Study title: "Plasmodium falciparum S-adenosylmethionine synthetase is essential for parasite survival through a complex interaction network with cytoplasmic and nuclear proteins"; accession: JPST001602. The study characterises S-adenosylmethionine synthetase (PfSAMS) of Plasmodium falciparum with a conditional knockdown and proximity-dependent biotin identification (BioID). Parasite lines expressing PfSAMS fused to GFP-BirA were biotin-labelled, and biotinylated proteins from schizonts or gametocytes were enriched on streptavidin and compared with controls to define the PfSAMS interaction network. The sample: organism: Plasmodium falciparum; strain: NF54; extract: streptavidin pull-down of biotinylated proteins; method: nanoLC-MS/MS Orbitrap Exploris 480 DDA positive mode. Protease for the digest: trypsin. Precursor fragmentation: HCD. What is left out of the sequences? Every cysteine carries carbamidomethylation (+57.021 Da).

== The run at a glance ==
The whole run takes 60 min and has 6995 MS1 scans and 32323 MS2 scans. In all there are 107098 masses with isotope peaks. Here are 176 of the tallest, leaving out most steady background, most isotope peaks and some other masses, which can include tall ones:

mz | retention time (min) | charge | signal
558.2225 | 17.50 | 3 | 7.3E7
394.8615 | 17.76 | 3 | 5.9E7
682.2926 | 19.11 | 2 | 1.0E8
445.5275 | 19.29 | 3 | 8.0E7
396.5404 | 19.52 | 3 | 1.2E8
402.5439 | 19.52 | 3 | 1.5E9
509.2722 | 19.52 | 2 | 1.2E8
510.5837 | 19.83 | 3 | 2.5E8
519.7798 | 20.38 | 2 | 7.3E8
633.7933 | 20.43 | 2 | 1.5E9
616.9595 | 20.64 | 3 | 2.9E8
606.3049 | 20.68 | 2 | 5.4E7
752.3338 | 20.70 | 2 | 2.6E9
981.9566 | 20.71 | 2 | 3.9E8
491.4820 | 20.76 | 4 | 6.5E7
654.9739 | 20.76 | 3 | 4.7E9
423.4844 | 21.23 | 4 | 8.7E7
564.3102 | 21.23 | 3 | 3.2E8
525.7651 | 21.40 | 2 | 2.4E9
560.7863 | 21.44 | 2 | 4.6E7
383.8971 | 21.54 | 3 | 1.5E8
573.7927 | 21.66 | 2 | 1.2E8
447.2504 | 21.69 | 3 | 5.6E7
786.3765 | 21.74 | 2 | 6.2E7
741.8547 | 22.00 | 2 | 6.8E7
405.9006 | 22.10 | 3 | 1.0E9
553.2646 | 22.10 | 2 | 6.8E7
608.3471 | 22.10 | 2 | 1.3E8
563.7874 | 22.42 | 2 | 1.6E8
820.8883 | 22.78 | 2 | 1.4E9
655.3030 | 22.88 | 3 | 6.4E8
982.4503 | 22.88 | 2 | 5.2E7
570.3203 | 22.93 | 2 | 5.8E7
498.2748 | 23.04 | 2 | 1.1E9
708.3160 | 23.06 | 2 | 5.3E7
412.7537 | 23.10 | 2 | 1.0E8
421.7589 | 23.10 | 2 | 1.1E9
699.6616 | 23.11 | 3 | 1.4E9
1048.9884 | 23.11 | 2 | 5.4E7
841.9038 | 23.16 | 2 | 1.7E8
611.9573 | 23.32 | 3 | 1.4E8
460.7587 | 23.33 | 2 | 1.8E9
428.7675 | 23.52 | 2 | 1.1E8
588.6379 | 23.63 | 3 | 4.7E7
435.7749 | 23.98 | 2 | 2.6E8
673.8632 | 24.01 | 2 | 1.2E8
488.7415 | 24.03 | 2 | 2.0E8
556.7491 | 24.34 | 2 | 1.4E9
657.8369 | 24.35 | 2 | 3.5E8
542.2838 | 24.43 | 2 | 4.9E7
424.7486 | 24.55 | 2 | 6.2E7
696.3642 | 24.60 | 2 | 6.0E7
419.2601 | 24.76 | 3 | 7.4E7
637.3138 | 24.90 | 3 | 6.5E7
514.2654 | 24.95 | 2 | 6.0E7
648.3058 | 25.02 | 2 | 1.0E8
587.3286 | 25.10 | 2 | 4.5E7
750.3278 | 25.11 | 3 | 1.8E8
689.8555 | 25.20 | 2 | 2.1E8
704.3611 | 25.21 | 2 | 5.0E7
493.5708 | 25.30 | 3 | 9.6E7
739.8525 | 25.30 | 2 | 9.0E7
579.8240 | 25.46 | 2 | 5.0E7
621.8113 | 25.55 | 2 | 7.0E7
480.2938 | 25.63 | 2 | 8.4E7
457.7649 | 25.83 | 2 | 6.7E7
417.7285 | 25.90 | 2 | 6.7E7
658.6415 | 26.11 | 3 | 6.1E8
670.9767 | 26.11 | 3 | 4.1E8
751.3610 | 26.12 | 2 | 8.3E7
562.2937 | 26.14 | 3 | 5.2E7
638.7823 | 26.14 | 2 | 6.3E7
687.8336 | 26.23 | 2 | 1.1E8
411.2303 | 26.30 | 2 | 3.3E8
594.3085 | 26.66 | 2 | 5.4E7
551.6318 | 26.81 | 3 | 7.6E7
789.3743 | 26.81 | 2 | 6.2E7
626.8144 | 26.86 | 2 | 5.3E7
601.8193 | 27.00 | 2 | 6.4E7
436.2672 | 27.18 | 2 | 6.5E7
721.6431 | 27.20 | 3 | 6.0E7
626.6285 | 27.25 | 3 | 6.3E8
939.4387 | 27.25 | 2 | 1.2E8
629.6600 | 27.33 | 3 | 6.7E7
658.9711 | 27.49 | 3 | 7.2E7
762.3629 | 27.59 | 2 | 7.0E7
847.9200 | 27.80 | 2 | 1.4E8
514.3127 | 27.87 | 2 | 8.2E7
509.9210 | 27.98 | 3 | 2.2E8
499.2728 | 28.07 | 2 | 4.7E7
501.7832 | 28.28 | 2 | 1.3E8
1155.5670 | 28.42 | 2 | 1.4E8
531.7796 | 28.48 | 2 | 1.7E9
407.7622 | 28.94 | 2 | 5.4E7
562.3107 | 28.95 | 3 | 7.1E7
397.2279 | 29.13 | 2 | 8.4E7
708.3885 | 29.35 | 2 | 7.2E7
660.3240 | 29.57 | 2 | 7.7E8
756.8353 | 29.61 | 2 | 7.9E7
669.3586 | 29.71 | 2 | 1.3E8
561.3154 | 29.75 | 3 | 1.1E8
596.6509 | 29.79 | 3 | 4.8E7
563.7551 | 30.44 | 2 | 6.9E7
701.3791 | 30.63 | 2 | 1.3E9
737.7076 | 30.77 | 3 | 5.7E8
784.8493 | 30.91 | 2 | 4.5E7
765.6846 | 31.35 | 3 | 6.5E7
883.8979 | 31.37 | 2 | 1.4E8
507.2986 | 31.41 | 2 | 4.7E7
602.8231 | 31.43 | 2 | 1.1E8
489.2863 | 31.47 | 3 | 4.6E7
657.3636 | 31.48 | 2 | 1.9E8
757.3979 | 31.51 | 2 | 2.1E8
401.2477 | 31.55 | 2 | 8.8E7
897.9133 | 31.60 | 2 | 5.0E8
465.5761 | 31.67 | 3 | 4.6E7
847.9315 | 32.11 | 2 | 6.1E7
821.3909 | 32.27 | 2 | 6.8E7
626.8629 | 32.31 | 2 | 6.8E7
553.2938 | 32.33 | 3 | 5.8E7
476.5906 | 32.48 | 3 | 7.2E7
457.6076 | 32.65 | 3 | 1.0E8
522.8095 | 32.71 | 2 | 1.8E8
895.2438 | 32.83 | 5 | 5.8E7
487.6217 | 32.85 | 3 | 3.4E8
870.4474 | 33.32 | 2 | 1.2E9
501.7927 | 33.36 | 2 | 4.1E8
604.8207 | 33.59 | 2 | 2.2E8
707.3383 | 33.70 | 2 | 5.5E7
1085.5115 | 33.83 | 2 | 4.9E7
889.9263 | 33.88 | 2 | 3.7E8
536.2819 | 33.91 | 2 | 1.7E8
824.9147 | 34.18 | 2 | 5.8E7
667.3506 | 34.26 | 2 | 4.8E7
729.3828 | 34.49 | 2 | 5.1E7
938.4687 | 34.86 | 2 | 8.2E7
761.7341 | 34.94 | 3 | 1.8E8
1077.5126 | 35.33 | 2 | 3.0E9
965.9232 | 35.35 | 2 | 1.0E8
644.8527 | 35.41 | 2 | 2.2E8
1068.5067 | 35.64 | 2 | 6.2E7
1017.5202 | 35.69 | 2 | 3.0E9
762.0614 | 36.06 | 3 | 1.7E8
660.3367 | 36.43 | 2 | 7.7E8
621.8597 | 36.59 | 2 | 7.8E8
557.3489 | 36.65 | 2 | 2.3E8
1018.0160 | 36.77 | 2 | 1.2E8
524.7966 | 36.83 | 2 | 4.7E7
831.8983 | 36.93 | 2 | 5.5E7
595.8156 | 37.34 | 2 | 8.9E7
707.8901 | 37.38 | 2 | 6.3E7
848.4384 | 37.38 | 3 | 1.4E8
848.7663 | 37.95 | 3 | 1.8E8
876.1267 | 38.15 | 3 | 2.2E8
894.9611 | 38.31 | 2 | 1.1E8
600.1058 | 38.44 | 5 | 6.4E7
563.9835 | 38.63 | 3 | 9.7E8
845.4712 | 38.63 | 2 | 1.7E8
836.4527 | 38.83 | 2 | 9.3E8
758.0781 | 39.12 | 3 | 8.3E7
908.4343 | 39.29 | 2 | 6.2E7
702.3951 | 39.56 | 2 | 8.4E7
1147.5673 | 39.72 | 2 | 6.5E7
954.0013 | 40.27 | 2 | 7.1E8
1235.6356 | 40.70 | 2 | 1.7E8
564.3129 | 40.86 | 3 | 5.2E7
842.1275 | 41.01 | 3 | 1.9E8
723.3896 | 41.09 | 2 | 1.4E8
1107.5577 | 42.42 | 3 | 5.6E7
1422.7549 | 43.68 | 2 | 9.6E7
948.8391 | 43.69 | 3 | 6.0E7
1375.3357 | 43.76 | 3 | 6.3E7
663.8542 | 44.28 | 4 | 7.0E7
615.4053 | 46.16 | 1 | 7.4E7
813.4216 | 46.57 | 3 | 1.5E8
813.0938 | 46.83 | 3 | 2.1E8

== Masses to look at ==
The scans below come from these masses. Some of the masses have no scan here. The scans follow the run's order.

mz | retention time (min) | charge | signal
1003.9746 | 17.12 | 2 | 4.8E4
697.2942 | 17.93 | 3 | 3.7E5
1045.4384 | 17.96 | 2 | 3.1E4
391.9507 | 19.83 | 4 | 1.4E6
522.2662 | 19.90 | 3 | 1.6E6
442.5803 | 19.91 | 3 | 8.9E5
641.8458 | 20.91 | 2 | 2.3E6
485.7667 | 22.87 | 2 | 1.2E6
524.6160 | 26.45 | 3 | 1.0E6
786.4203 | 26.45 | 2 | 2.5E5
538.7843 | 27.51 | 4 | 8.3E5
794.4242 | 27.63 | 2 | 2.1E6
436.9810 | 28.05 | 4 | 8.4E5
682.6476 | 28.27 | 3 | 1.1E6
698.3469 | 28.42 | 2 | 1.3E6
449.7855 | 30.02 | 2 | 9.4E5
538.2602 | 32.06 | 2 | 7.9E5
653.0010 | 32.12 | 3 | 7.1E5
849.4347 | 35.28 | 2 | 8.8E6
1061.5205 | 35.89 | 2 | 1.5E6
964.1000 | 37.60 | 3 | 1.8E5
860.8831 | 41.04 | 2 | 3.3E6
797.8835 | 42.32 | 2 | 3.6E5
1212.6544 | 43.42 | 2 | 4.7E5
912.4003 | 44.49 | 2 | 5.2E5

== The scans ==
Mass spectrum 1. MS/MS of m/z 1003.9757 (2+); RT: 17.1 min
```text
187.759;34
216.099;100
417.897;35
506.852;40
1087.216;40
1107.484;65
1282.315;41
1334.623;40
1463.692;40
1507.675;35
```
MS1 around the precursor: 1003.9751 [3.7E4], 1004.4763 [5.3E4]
Ranked matches:
  TNISQENITNNNSTTNNK | 60%
Peak identities: 216.099 -> b2; 1107.484 -> y10; 1463.692 -> y13; 1334.623 -> y12

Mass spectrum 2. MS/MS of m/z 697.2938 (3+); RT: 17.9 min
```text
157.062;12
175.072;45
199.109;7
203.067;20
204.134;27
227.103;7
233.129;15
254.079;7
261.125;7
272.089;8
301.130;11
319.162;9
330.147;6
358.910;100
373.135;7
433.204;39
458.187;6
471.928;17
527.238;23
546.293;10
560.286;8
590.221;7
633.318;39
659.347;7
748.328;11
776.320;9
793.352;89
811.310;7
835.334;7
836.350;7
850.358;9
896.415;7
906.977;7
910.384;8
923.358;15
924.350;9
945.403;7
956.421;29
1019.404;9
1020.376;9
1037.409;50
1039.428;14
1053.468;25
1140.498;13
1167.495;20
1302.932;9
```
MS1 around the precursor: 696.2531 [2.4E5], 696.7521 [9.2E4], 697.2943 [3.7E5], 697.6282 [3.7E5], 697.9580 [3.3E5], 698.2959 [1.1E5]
Ranked matches:
  DSSTSSKDDNPYCSINDGK | 99%
Peak identities: 793.352 -> y7; 1037.409 -> b10; 175.072 -> a2; 433.204 -> y4; 633.318 -> y6; 956.421 -> y8; 204.134 -> y2; 1053.468 -> y9; 527.238 -> y9 2+; 203.067 -> b2; 1167.495 -> y10; 923.358 -> b9; 233.129 -> internal PY-CO; 546.293 -> y5; 319.162 -> y3; 1020.376 -> b10-NH3; 776.320 -> y7-NH3; 850.358 -> y15 2+; 1019.404 -> b10-H2O; 272.089 -> b3-H2O; 261.125 -> internal PY; 373.135 -> b4-H2O

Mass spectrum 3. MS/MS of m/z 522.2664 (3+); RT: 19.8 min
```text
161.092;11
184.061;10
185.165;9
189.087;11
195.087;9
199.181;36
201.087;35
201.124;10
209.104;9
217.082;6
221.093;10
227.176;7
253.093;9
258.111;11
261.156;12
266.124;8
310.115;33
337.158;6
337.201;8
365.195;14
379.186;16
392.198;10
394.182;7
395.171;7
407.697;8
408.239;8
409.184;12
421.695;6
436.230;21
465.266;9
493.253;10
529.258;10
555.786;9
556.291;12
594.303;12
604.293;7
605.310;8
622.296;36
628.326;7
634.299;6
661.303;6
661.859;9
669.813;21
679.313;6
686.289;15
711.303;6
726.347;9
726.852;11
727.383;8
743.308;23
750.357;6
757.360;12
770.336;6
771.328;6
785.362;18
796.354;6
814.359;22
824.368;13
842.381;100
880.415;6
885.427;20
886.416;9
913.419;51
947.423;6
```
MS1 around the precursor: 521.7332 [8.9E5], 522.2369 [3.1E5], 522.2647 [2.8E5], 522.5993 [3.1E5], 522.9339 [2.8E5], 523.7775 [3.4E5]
Ranked matches:
  IIDETEHVVHMNK | 90%
Peak identities: 199.181 -> a2; 669.813 -> y11 2+; 261.156 -> y2; 726.852 -> y12 2+ iso1; 529.258 -> y4; 392.198 -> y3; 726.347 -> y12 2+; 727.383 -> y6; 227.176 -> b2; 628.326 -> y5; 661.303 -> y11-NH3 2+

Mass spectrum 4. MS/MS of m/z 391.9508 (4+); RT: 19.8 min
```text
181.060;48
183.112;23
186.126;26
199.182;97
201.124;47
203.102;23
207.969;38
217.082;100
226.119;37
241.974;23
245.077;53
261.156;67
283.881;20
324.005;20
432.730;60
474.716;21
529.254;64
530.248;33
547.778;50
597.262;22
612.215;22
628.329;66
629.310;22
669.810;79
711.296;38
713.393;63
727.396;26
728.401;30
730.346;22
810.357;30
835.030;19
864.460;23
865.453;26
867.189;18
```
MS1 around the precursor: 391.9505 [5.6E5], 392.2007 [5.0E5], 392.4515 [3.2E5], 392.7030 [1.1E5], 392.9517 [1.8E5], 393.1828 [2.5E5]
The same neutral mass as scan 3, at another charge and at about the same time. The peaks in common include scan 3's y2, y4, y5, y6 and y11 2+.
Ranked matches:
  IIDETEHVVHMNK | 99%
Peak identities: 199.182 -> a2; 669.810 -> y11 2+; 261.156 -> y2; 628.329 -> y5; 529.254 -> y4; 432.730 -> y7 2+; 547.778 -> y9 2+; 727.396 -> y6; 864.460 -> y7

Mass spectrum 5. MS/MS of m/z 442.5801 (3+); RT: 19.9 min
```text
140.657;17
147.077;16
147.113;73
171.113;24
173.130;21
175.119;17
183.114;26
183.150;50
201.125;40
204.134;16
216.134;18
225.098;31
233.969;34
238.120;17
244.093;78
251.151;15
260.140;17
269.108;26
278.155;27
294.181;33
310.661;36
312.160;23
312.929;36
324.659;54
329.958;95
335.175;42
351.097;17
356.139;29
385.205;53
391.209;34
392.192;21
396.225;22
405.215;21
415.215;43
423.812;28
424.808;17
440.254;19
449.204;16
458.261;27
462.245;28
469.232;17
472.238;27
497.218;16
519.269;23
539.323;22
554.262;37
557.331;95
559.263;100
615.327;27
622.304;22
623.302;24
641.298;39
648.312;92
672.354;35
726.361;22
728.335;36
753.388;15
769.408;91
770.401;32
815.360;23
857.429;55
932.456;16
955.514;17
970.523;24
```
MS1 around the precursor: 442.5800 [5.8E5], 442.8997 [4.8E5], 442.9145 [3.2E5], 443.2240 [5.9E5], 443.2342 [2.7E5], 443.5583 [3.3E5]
Ranked matches:
  KLESVPISHMGK | 99%
Peak identities: 559.263 -> y5; 557.331 -> b5; 769.408 -> y7; 147.113 -> y1; 385.205 -> y7 2+; 335.175 -> y3; 672.354 -> y6; 356.139 -> internal SHM; 458.261 -> b4; 472.238 -> y4; 623.302 -> internal PISHMG; 539.323 -> b5-H2O; 440.254 -> b4-H2O; 955.514 -> y9; 204.134 -> y2
Probable co-eluting peptide: SKPTVSSSMEFK, 3+, precursor 443.22. Ions: 216.134 -> b2; 294.181 -> y2; 554.262 -> y4; 641.298 -> y5; 728.335 -> y6; 815.360 -> y7

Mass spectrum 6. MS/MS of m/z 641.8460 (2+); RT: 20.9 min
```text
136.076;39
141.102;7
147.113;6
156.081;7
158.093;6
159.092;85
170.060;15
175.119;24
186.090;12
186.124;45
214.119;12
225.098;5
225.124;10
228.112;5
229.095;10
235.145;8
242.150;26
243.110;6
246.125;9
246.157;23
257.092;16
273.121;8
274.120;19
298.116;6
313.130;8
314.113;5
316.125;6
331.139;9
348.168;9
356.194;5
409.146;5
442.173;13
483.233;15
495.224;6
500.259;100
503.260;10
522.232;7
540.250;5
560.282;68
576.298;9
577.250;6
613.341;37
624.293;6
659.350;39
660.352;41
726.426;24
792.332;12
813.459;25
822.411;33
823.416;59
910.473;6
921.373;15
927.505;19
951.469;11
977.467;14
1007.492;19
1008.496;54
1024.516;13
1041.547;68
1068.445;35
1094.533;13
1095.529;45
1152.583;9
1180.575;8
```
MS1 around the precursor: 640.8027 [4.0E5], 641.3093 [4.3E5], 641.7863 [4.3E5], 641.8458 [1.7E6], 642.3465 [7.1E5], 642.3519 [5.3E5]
Ranked matches:
  IQNNSIIPNNR | 99%
Peak identities: 500.259 -> y4; 1041.547 -> y9; 613.341 -> y5; 242.150 -> b2; 813.459 -> y7; 726.426 -> y6; 175.119 -> y1; 927.505 -> y8; 483.233 -> y4-NH3; 1024.516 -> y9-NH3; 225.124 -> b2-NH3; 576.298 -> y10-H2O 2+; 1152.583 -> y10-NH3; 158.093 -> y1-NH3; 298.116 -> internal NNS-H2O; 316.125 -> internal NNS; 910.473 -> y8-NH3; 356.194 -> b3

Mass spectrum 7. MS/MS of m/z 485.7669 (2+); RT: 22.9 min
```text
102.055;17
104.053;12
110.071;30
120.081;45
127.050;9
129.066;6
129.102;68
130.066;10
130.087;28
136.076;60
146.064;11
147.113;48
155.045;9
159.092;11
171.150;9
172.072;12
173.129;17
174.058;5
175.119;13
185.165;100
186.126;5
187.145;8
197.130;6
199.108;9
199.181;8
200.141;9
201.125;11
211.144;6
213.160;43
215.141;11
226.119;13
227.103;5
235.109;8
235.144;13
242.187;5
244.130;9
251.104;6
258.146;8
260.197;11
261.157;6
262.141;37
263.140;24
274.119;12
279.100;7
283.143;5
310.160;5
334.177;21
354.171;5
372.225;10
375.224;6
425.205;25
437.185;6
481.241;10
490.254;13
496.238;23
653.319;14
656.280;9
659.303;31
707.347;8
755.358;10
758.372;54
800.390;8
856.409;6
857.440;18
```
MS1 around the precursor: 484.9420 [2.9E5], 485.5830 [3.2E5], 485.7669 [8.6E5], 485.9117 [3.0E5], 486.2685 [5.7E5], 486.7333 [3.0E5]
Ranked matches:
  IVVYAYDK | 99%
Peak identities: 185.165 -> a2; 129.102 -> y1-H2O; 136.076 -> imm Y; 758.372 -> y6; 147.113 -> y1; 213.160 -> b2; 262.141 -> y2; 659.303 -> y5; 130.087 -> y1-NH3; 425.205 -> y3; 263.140 -> internal VY; 496.238 -> y4; 334.177 -> internal VYA; 857.440 -> y7; 235.144 -> internal VY-CO; 244.130 -> y2-H2O; 235.109 -> internal YA; 279.100 -> internal YD; 251.104 -> internal YD-CO

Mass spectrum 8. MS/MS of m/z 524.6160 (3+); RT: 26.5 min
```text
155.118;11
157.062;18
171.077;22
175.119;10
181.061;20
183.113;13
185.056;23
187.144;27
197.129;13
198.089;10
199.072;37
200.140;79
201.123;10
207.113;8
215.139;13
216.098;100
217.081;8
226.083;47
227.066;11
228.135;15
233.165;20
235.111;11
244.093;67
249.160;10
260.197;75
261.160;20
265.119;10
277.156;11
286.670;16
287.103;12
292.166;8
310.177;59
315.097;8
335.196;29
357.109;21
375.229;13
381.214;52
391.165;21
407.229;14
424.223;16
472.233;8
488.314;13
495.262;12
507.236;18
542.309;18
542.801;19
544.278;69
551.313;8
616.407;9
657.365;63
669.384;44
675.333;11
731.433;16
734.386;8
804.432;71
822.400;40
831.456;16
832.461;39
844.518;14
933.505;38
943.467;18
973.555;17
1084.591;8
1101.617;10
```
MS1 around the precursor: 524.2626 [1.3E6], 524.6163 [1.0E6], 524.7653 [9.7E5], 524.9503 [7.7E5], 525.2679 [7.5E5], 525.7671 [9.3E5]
Ranked matches:
  NENIQEIDKIDLK | 99%
Peak identities: 216.098 -> a2; 260.197 -> y2; 244.093 -> b2; 226.083 -> b2-H2O; 542.801 -> y9-NH3 2+; 542.309 -> y9-H2O 2+; 973.555 -> y8; 731.433 -> y6; 844.518 -> y7; 375.229 -> y3; 488.314 -> y4; 227.066 -> b2-NH3; 1101.617 -> y9; 616.407 -> y5; 551.313 -> y9 2+; 1084.591 -> y9-NH3

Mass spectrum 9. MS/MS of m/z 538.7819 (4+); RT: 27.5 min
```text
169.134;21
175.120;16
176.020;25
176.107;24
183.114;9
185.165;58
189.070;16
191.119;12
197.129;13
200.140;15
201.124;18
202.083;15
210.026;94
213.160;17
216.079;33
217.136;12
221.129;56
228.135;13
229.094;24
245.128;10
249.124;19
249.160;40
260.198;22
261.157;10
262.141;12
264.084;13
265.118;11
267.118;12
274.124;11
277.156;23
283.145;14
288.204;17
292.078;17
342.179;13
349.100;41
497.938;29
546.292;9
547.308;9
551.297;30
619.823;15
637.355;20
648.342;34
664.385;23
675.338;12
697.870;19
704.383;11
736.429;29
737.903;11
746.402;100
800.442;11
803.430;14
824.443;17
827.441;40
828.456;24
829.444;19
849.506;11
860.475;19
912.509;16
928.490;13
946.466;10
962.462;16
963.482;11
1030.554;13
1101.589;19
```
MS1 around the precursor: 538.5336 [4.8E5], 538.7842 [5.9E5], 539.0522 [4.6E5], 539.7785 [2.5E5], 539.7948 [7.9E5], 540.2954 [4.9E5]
Ranked matches: not identified

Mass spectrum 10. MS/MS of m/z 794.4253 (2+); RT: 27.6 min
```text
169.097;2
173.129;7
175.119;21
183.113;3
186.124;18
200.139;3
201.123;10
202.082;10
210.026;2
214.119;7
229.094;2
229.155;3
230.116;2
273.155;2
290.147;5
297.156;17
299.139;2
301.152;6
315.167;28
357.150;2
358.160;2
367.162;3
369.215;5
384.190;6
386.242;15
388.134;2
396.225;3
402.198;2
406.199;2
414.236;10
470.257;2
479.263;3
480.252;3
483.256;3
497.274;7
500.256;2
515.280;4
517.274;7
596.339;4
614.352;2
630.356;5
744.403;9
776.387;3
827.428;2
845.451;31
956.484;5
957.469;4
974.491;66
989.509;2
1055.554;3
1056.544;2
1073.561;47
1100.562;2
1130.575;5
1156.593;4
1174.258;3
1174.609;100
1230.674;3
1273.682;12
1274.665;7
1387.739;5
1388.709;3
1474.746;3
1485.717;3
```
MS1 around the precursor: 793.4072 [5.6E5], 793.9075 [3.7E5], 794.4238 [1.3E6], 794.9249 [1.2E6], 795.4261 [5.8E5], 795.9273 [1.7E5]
Ranked matches:
  LSNVTVETNLNIDR | 99%
Peak identities: 1174.609 -> y10; 974.491 -> y8; 1073.561 -> y9; 845.451 -> y7; 315.167 -> b3; 175.119 -> y1; 186.124 -> internal NV-CO; 297.156 -> b3-H2O; 386.242 -> a4; 1273.682 -> y11; 201.123 -> b2; 414.236 -> b4; 202.082 -> internal SN; 744.403 -> y6; 497.274 -> b5-H2O; 214.119 -> internal NV; 517.274 -> y4; 173.129 -> a2; 301.152 -> internal SNV; 290.147 -> y2; 630.356 -> y5; 956.484 -> y8-H2O; 1156.593 -> y10-H2O; 957.469 -> y8-NH3; 596.339 -> b6-H2O; 515.280 -> b5; 1055.554 -> y9-H2O; 183.113 -> b2-H2O; 396.225 -> b4-H2O; 1474.746 -> y13; 614.352 -> b6; 402.198 -> internal SNVT; 1056.544 -> y9-NH3

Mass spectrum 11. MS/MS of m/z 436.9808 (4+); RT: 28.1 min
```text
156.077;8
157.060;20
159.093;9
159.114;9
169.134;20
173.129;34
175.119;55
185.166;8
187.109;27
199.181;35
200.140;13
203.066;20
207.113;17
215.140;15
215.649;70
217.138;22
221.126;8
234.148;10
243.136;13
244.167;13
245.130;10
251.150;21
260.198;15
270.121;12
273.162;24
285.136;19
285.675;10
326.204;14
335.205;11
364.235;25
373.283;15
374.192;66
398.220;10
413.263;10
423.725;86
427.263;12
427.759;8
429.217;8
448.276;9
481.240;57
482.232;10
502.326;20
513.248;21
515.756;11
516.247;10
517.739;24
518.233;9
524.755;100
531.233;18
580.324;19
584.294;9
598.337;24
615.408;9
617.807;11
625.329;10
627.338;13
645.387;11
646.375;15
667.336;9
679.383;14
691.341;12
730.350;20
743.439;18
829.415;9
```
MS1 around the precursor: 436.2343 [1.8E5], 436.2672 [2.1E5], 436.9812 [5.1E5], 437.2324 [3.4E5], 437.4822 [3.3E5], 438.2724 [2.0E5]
Ranked matches:
  LLHFSVSDVSDDVRR | 99%
Peak identities: 524.755 -> y9 2+; 423.725 -> y7 2+; 215.649 -> y3 2+; 374.192 -> y6 2+; 481.240 -> y8 2+; 175.119 -> y1; 199.181 -> a2; 187.109 -> internal SV; 364.235 -> b3; 273.162 -> y4 2+; 598.337 -> b5; 251.150 -> internal LH; 203.066 -> internal SD; 730.350 -> y6-NH3; 580.324 -> b5-H2O; 285.136 -> internal HF; 691.341 -> y12 2+; 617.807 -> y11 2+; 413.263 -> y3-NH3; 516.247 -> y9-NH3 2+; 398.220 -> internal LHF; 829.415 -> y7-NH3; 159.114 -> internal SV-CO

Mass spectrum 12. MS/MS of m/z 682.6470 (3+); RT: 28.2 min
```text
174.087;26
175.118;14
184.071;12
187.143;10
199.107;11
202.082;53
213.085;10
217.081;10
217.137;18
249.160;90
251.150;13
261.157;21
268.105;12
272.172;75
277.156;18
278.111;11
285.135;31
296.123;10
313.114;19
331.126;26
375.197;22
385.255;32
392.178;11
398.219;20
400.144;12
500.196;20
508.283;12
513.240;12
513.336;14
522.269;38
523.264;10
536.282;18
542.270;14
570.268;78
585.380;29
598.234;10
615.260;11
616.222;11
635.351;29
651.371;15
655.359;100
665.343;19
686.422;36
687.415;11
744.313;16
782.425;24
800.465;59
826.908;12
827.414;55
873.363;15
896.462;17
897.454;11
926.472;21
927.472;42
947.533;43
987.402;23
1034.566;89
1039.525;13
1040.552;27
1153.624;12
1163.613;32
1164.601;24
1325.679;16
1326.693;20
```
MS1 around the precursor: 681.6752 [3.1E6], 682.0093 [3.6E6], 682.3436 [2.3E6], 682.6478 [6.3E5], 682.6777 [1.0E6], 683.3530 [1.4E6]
Ranked matches:
  KNEENEENYNFLFNNK | 90%
Peak identities: 522.269 -> y4; 635.351 -> y5; 782.425 -> y6; 987.402 -> b8; 375.197 -> y3; 261.157 -> y2; 896.462 -> y7; 744.313 -> b6; 873.363 -> b7

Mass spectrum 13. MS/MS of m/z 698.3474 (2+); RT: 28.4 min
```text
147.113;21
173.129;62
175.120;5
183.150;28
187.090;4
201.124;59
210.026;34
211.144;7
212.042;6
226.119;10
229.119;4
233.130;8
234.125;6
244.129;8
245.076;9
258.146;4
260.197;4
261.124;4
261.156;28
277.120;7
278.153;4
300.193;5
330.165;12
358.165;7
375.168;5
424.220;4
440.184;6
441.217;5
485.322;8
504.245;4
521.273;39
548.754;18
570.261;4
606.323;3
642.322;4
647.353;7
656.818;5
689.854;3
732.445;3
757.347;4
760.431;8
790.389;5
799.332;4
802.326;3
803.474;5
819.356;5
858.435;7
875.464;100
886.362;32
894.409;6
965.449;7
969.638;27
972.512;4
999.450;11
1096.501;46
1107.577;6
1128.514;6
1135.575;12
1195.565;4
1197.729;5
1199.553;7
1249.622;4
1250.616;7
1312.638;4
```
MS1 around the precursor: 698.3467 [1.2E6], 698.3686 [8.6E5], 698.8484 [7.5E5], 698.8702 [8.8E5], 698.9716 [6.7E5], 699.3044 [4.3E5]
Ranked matches:
  SIVPISNDEYMK | 99%
Peak identities: 173.129 -> a2; 201.124 -> b2; 1096.501 -> y9; 886.362 -> y7; 147.113 -> y1; 548.754 -> y9 2+; 999.450 -> y8; 300.193 -> b3; 441.217 -> y3; 261.124 -> y2-NH3; 570.261 -> y4; 278.153 -> y2; 799.332 -> y6; 1195.565 -> y10
Probable co-eluting peptide: RLETFLDPYNK, 2+, precursor 698.37. Ions: 261.156 -> y2; 424.220 -> y3; 521.273 -> y4; 647.353 -> b5; 875.464 -> b7; 972.512 -> b8; 1135.575 -> b9; 1249.622 -> b10

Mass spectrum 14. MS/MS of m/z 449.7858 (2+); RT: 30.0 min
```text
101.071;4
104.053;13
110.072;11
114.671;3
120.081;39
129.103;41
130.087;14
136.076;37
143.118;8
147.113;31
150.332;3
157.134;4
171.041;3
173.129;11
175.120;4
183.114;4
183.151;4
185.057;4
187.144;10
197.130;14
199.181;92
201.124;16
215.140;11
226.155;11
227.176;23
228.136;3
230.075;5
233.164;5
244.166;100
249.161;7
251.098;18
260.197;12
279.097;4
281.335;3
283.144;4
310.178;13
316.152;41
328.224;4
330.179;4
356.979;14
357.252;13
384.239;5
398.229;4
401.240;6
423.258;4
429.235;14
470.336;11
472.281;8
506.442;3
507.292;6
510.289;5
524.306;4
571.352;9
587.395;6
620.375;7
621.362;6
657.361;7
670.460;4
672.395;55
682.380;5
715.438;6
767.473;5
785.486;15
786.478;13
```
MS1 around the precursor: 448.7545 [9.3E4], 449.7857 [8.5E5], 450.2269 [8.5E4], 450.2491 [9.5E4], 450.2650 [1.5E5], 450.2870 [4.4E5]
Ranked matches:
  LLTVDIPK | 99%
Peak identities: 244.166 -> y2; 199.181 -> a2; 672.395 -> y6; 129.103 -> y1-H2O; 316.152 -> internal TVD; 147.113 -> y1; 227.176 -> b2; 201.124 -> internal TV; 785.486 -> y7; 130.087 -> y1-NH3; 197.130 -> internal LT-H2O; 429.235 -> internal LTVD; 357.252 -> y3; 173.129 -> internal TV-CO; 226.155 -> y2-H2O; 215.140 -> internal LT; 187.144 -> internal LT-CO; 571.352 -> y5; 472.281 -> y4; 384.239 -> y7-H2O 2+; 767.473 -> y7-H2O; 183.114 -> internal TV-H2O; 524.306 -> b5-H2O; 328.224 -> b3

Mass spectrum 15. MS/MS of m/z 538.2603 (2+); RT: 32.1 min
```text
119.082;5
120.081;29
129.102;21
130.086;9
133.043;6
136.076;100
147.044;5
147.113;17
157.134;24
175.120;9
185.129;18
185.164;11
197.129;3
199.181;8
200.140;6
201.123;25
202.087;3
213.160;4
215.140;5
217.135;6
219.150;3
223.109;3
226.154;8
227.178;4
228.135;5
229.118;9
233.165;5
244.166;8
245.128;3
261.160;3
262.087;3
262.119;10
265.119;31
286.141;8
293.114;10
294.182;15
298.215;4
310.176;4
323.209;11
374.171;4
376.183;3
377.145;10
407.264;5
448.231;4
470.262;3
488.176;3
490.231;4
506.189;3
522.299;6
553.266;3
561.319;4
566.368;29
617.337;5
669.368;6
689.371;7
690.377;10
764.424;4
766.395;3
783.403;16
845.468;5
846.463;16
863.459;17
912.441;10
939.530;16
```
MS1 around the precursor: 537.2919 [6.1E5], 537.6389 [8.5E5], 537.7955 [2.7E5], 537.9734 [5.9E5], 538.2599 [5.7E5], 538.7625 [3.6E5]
Ranked matches:
  YENFDIFK | 99%
Peak identities: 136.076 -> imm Y; 265.119 -> a2; 120.081 -> imm F; 129.102 -> y1-H2O; 147.113 -> y1; 783.403 -> y6; 294.182 -> y2; 912.441 -> y7; 293.114 -> b2; 377.145 -> internal NFD; 130.086 -> y1-NH3; 669.368 -> y5; 522.299 -> y4; 407.264 -> y3; 490.231 -> internal NFDI; 506.189 -> internal ENFD

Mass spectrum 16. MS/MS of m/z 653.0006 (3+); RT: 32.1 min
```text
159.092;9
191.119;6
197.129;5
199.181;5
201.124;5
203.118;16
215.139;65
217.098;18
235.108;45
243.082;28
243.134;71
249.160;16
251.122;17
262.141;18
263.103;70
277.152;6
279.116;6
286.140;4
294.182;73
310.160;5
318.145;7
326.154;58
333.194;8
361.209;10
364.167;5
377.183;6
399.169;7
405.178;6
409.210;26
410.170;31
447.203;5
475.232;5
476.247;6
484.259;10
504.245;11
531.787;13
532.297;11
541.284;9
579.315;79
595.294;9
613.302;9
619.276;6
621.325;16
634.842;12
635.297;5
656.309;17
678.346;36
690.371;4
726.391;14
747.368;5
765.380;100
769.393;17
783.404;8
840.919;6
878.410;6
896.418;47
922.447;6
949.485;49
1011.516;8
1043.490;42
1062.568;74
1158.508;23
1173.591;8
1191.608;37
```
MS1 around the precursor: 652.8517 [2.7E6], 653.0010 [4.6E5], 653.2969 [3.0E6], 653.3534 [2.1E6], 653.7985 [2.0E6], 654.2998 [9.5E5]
Ranked matches:
  IYVQDHEDNINGLLWK | 60%
Peak identities: 249.160 -> a2; 159.092 -> imm W; 333.194 -> y2; 922.447 -> y15 2+; 277.152 -> b2; 840.919 -> y14 2+; 747.368 -> b13-H2O 2+
Probable co-eluting peptide: FDFMSGPYVDK, 2+, precursor 653.30. Ions: 262.141 -> y2; 263.103 -> b2; 361.209 -> y3; 410.170 -> b3; 621.325 -> y5; 678.346 -> y6; 765.380 -> y7; 896.418 -> y8; 1043.490 -> y9; 1158.508 -> y10

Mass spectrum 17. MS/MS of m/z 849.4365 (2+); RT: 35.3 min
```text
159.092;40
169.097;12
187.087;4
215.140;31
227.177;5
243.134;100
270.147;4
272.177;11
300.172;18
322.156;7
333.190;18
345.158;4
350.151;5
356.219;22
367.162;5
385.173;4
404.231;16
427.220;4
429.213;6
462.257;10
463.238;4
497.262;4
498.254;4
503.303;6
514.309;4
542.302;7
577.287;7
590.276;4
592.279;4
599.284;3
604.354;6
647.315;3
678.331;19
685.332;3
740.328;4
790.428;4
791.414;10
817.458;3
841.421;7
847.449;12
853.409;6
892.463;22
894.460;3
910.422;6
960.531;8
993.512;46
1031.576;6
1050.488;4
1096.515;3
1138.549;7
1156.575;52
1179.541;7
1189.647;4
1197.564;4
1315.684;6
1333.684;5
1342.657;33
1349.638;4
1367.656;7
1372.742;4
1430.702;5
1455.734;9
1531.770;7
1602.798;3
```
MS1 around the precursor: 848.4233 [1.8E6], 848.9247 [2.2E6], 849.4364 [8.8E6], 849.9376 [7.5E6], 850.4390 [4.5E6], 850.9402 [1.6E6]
Ranked matches:
  IEIWYTTITDESVK | 99%
Peak identities: 243.134 -> b2; 1156.575 -> y10; 993.512 -> y9; 159.092 -> imm W; 1342.657 -> y11; 215.140 -> a2; 356.219 -> b3; 892.463 -> y8; 678.331 -> y6; 300.172 -> internal IW; 272.177 -> internal IW-CO; 462.257 -> y4; 791.414 -> y7; 1455.734 -> y12; 577.287 -> y5; 542.302 -> b4; 322.156 -> internal WY-CO; 429.213 -> internal EIW; 350.151 -> internal WY; 463.238 -> internal IWY; 592.279 -> internal EIWY; 497.262 -> y9 2+

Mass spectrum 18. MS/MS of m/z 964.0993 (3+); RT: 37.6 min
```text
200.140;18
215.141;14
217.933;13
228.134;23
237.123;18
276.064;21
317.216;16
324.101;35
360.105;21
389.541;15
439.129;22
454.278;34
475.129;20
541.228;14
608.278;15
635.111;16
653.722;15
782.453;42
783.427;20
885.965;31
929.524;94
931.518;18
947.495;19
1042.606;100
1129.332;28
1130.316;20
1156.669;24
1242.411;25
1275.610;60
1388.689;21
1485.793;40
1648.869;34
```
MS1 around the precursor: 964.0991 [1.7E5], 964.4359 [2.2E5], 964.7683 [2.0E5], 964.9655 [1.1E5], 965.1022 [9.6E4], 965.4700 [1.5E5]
Ranked matches:
  YCDESDDEDIYTDNIIFSQIHGLK | 90%
Peak identities: 1042.606 -> y9; 929.524 -> y8; 782.453 -> y7; 324.101 -> b2; 1648.869 -> y14; 454.278 -> y4; 1129.332 -> b9; 1242.411 -> b10; 228.134 -> internal NI; 439.129 -> b3; 276.064 -> internal CD; 360.105 -> internal DDE; 475.129 -> internal DDED; 200.140 -> internal NI-CO; 317.216 -> y3

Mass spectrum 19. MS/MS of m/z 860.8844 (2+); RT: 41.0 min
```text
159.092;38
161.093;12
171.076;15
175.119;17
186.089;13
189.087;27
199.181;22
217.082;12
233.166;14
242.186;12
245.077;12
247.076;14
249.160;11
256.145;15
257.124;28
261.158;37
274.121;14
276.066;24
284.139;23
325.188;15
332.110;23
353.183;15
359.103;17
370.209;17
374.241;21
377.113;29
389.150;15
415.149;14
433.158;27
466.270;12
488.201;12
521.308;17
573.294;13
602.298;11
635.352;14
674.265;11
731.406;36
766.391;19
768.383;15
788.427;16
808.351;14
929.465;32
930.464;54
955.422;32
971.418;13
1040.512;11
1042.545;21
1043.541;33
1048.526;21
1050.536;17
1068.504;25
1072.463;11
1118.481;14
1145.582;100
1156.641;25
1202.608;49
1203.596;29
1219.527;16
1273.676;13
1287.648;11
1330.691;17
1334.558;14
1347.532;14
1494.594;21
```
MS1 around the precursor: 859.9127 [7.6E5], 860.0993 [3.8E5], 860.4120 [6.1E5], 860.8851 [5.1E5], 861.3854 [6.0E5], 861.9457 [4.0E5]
Ranked matches: none found
Some peaks fit a peptide that may have been co-isolated: TSEDMLIYMNFLNK, 2+, precursor 859.91. Ions: 189.087 -> b2; 261.158 -> y2; 374.241 -> y3; 433.158 -> b4; 521.308 -> y4; 635.352 -> y5; 766.391 -> y6; 1042.545 -> y8

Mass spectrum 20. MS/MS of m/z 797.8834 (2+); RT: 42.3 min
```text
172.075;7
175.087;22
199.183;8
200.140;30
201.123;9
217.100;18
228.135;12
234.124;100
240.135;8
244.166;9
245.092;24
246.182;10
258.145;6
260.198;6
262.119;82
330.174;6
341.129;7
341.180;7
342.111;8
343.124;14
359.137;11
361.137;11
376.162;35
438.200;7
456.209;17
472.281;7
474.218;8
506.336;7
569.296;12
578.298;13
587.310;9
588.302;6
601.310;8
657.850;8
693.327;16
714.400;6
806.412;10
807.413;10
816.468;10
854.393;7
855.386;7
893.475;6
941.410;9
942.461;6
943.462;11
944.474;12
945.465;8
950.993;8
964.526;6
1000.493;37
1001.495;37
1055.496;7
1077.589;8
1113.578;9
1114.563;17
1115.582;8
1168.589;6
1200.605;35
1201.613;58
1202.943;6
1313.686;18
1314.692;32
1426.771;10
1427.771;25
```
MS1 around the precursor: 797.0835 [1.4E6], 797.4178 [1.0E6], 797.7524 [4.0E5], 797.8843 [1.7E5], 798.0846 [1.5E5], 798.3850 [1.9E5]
Ranked matches:
  SN(deam)GSGNNFFYFLVK | 30%
Peak identities: 246.182 -> y2; 816.468 -> y6; 1077.589 -> y8; 506.336 -> y4

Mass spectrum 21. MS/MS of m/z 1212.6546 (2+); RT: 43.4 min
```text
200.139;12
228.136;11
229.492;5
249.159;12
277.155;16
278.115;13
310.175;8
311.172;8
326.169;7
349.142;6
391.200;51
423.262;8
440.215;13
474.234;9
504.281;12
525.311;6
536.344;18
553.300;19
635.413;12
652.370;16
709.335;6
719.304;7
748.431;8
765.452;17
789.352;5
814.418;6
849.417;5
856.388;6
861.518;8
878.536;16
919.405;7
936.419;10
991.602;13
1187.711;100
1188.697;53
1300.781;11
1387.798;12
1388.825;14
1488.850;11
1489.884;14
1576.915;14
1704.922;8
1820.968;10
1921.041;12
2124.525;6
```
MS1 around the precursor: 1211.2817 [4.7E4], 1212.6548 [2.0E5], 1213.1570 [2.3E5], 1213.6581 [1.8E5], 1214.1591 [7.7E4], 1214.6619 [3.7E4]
Ranked matches:
  IYNLTDESTSIPVENIVLLYK | 99%
Peak identities: 1187.711 -> y10; 391.200 -> b3; 553.300 -> internal PVENI; 536.344 -> y4; 652.370 -> internal PVENIV; 277.155 -> b2; 278.115 -> internal YN; 991.602 -> y8; 440.215 -> internal PVEN; 1387.798 -> y12; 249.159 -> a2; 1921.041 -> y17; 504.281 -> b4; 635.413 -> y5; 200.139 -> internal NL-CO; 1300.781 -> y11; 228.136 -> internal NL; 1488.850 -> y13; 936.419 -> b8; 1704.922 -> y15; 310.175 -> y2; 423.262 -> y3; 919.405 -> b8-NH3; 326.169 -> internal PVE

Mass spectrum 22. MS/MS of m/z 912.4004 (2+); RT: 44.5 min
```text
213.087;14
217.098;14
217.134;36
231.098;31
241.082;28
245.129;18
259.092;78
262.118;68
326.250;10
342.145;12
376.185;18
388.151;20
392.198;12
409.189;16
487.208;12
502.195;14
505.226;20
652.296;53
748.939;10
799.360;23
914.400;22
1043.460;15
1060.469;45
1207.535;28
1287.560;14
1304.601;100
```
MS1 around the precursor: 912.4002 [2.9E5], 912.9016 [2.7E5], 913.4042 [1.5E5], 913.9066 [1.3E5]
Ranked matches:
  EEFNPFFNFFENDK | 99%
Peak identities: 1304.601 -> y10; 259.092 -> b2; 262.118 -> internal FN; 652.296 -> y5; 1060.469 -> y8; 217.134 -> internal PF-CO; 231.098 -> a2; 241.082 -> b2-H2O; 1207.535 -> y9; 799.360 -> y6; 388.151 -> b3-H2O; 505.226 -> y4; 376.185 -> y3; 245.129 -> internal PF; 409.189 -> internal FFN; 1043.460 -> y8-NH3; 1287.560 -> y10-NH3; 502.195 -> b4-H2O; 392.198 -> internal PFF; 487.208 -> y4-H2O

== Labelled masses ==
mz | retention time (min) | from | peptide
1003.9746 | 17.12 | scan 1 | TNISQENITNNNSTTNNK (uncertain)
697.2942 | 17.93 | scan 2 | DSSTSSKDDNPYCSINDGK
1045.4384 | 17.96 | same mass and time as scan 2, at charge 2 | DSSTSSKDDNPYCSINDGK
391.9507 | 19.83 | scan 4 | IIDETEHVVHMNK
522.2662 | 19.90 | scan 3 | IIDETEHVVHMNK
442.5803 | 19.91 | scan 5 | KLESVPISHMGK
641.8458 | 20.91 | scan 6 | IQNNSIIPNNR
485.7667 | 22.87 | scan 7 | IVVYAYDK
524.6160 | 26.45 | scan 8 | NENIQEIDKIDLK
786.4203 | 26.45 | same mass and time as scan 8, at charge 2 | NENIQEIDKIDLK
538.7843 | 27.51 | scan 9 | unassigned
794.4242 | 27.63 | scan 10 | LSNVTVETNLNIDR
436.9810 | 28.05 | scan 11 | LLHFSVSDVSDDVRR
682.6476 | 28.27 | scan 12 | KNEENEENYNFLFNNK
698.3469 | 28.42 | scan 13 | SIVPISNDEYMK
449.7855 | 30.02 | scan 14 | LLTVDIPK
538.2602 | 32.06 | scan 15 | YENFDIFK
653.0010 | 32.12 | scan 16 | IYVQDHEDNINGLLWK (uncertain)
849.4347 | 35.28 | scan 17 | IEIWYTTITDESVK
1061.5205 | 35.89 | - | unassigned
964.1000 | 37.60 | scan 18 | YCDESDDEDIYTDNIIFSQIHGLK
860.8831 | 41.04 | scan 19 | unassigned
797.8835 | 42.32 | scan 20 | SN(deam)GSGNNFFYFLVK (only a guess)
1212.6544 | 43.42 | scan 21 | IYNLTDESTSIPVENIVLLYK
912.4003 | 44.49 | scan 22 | EEFNPFFNFFENDK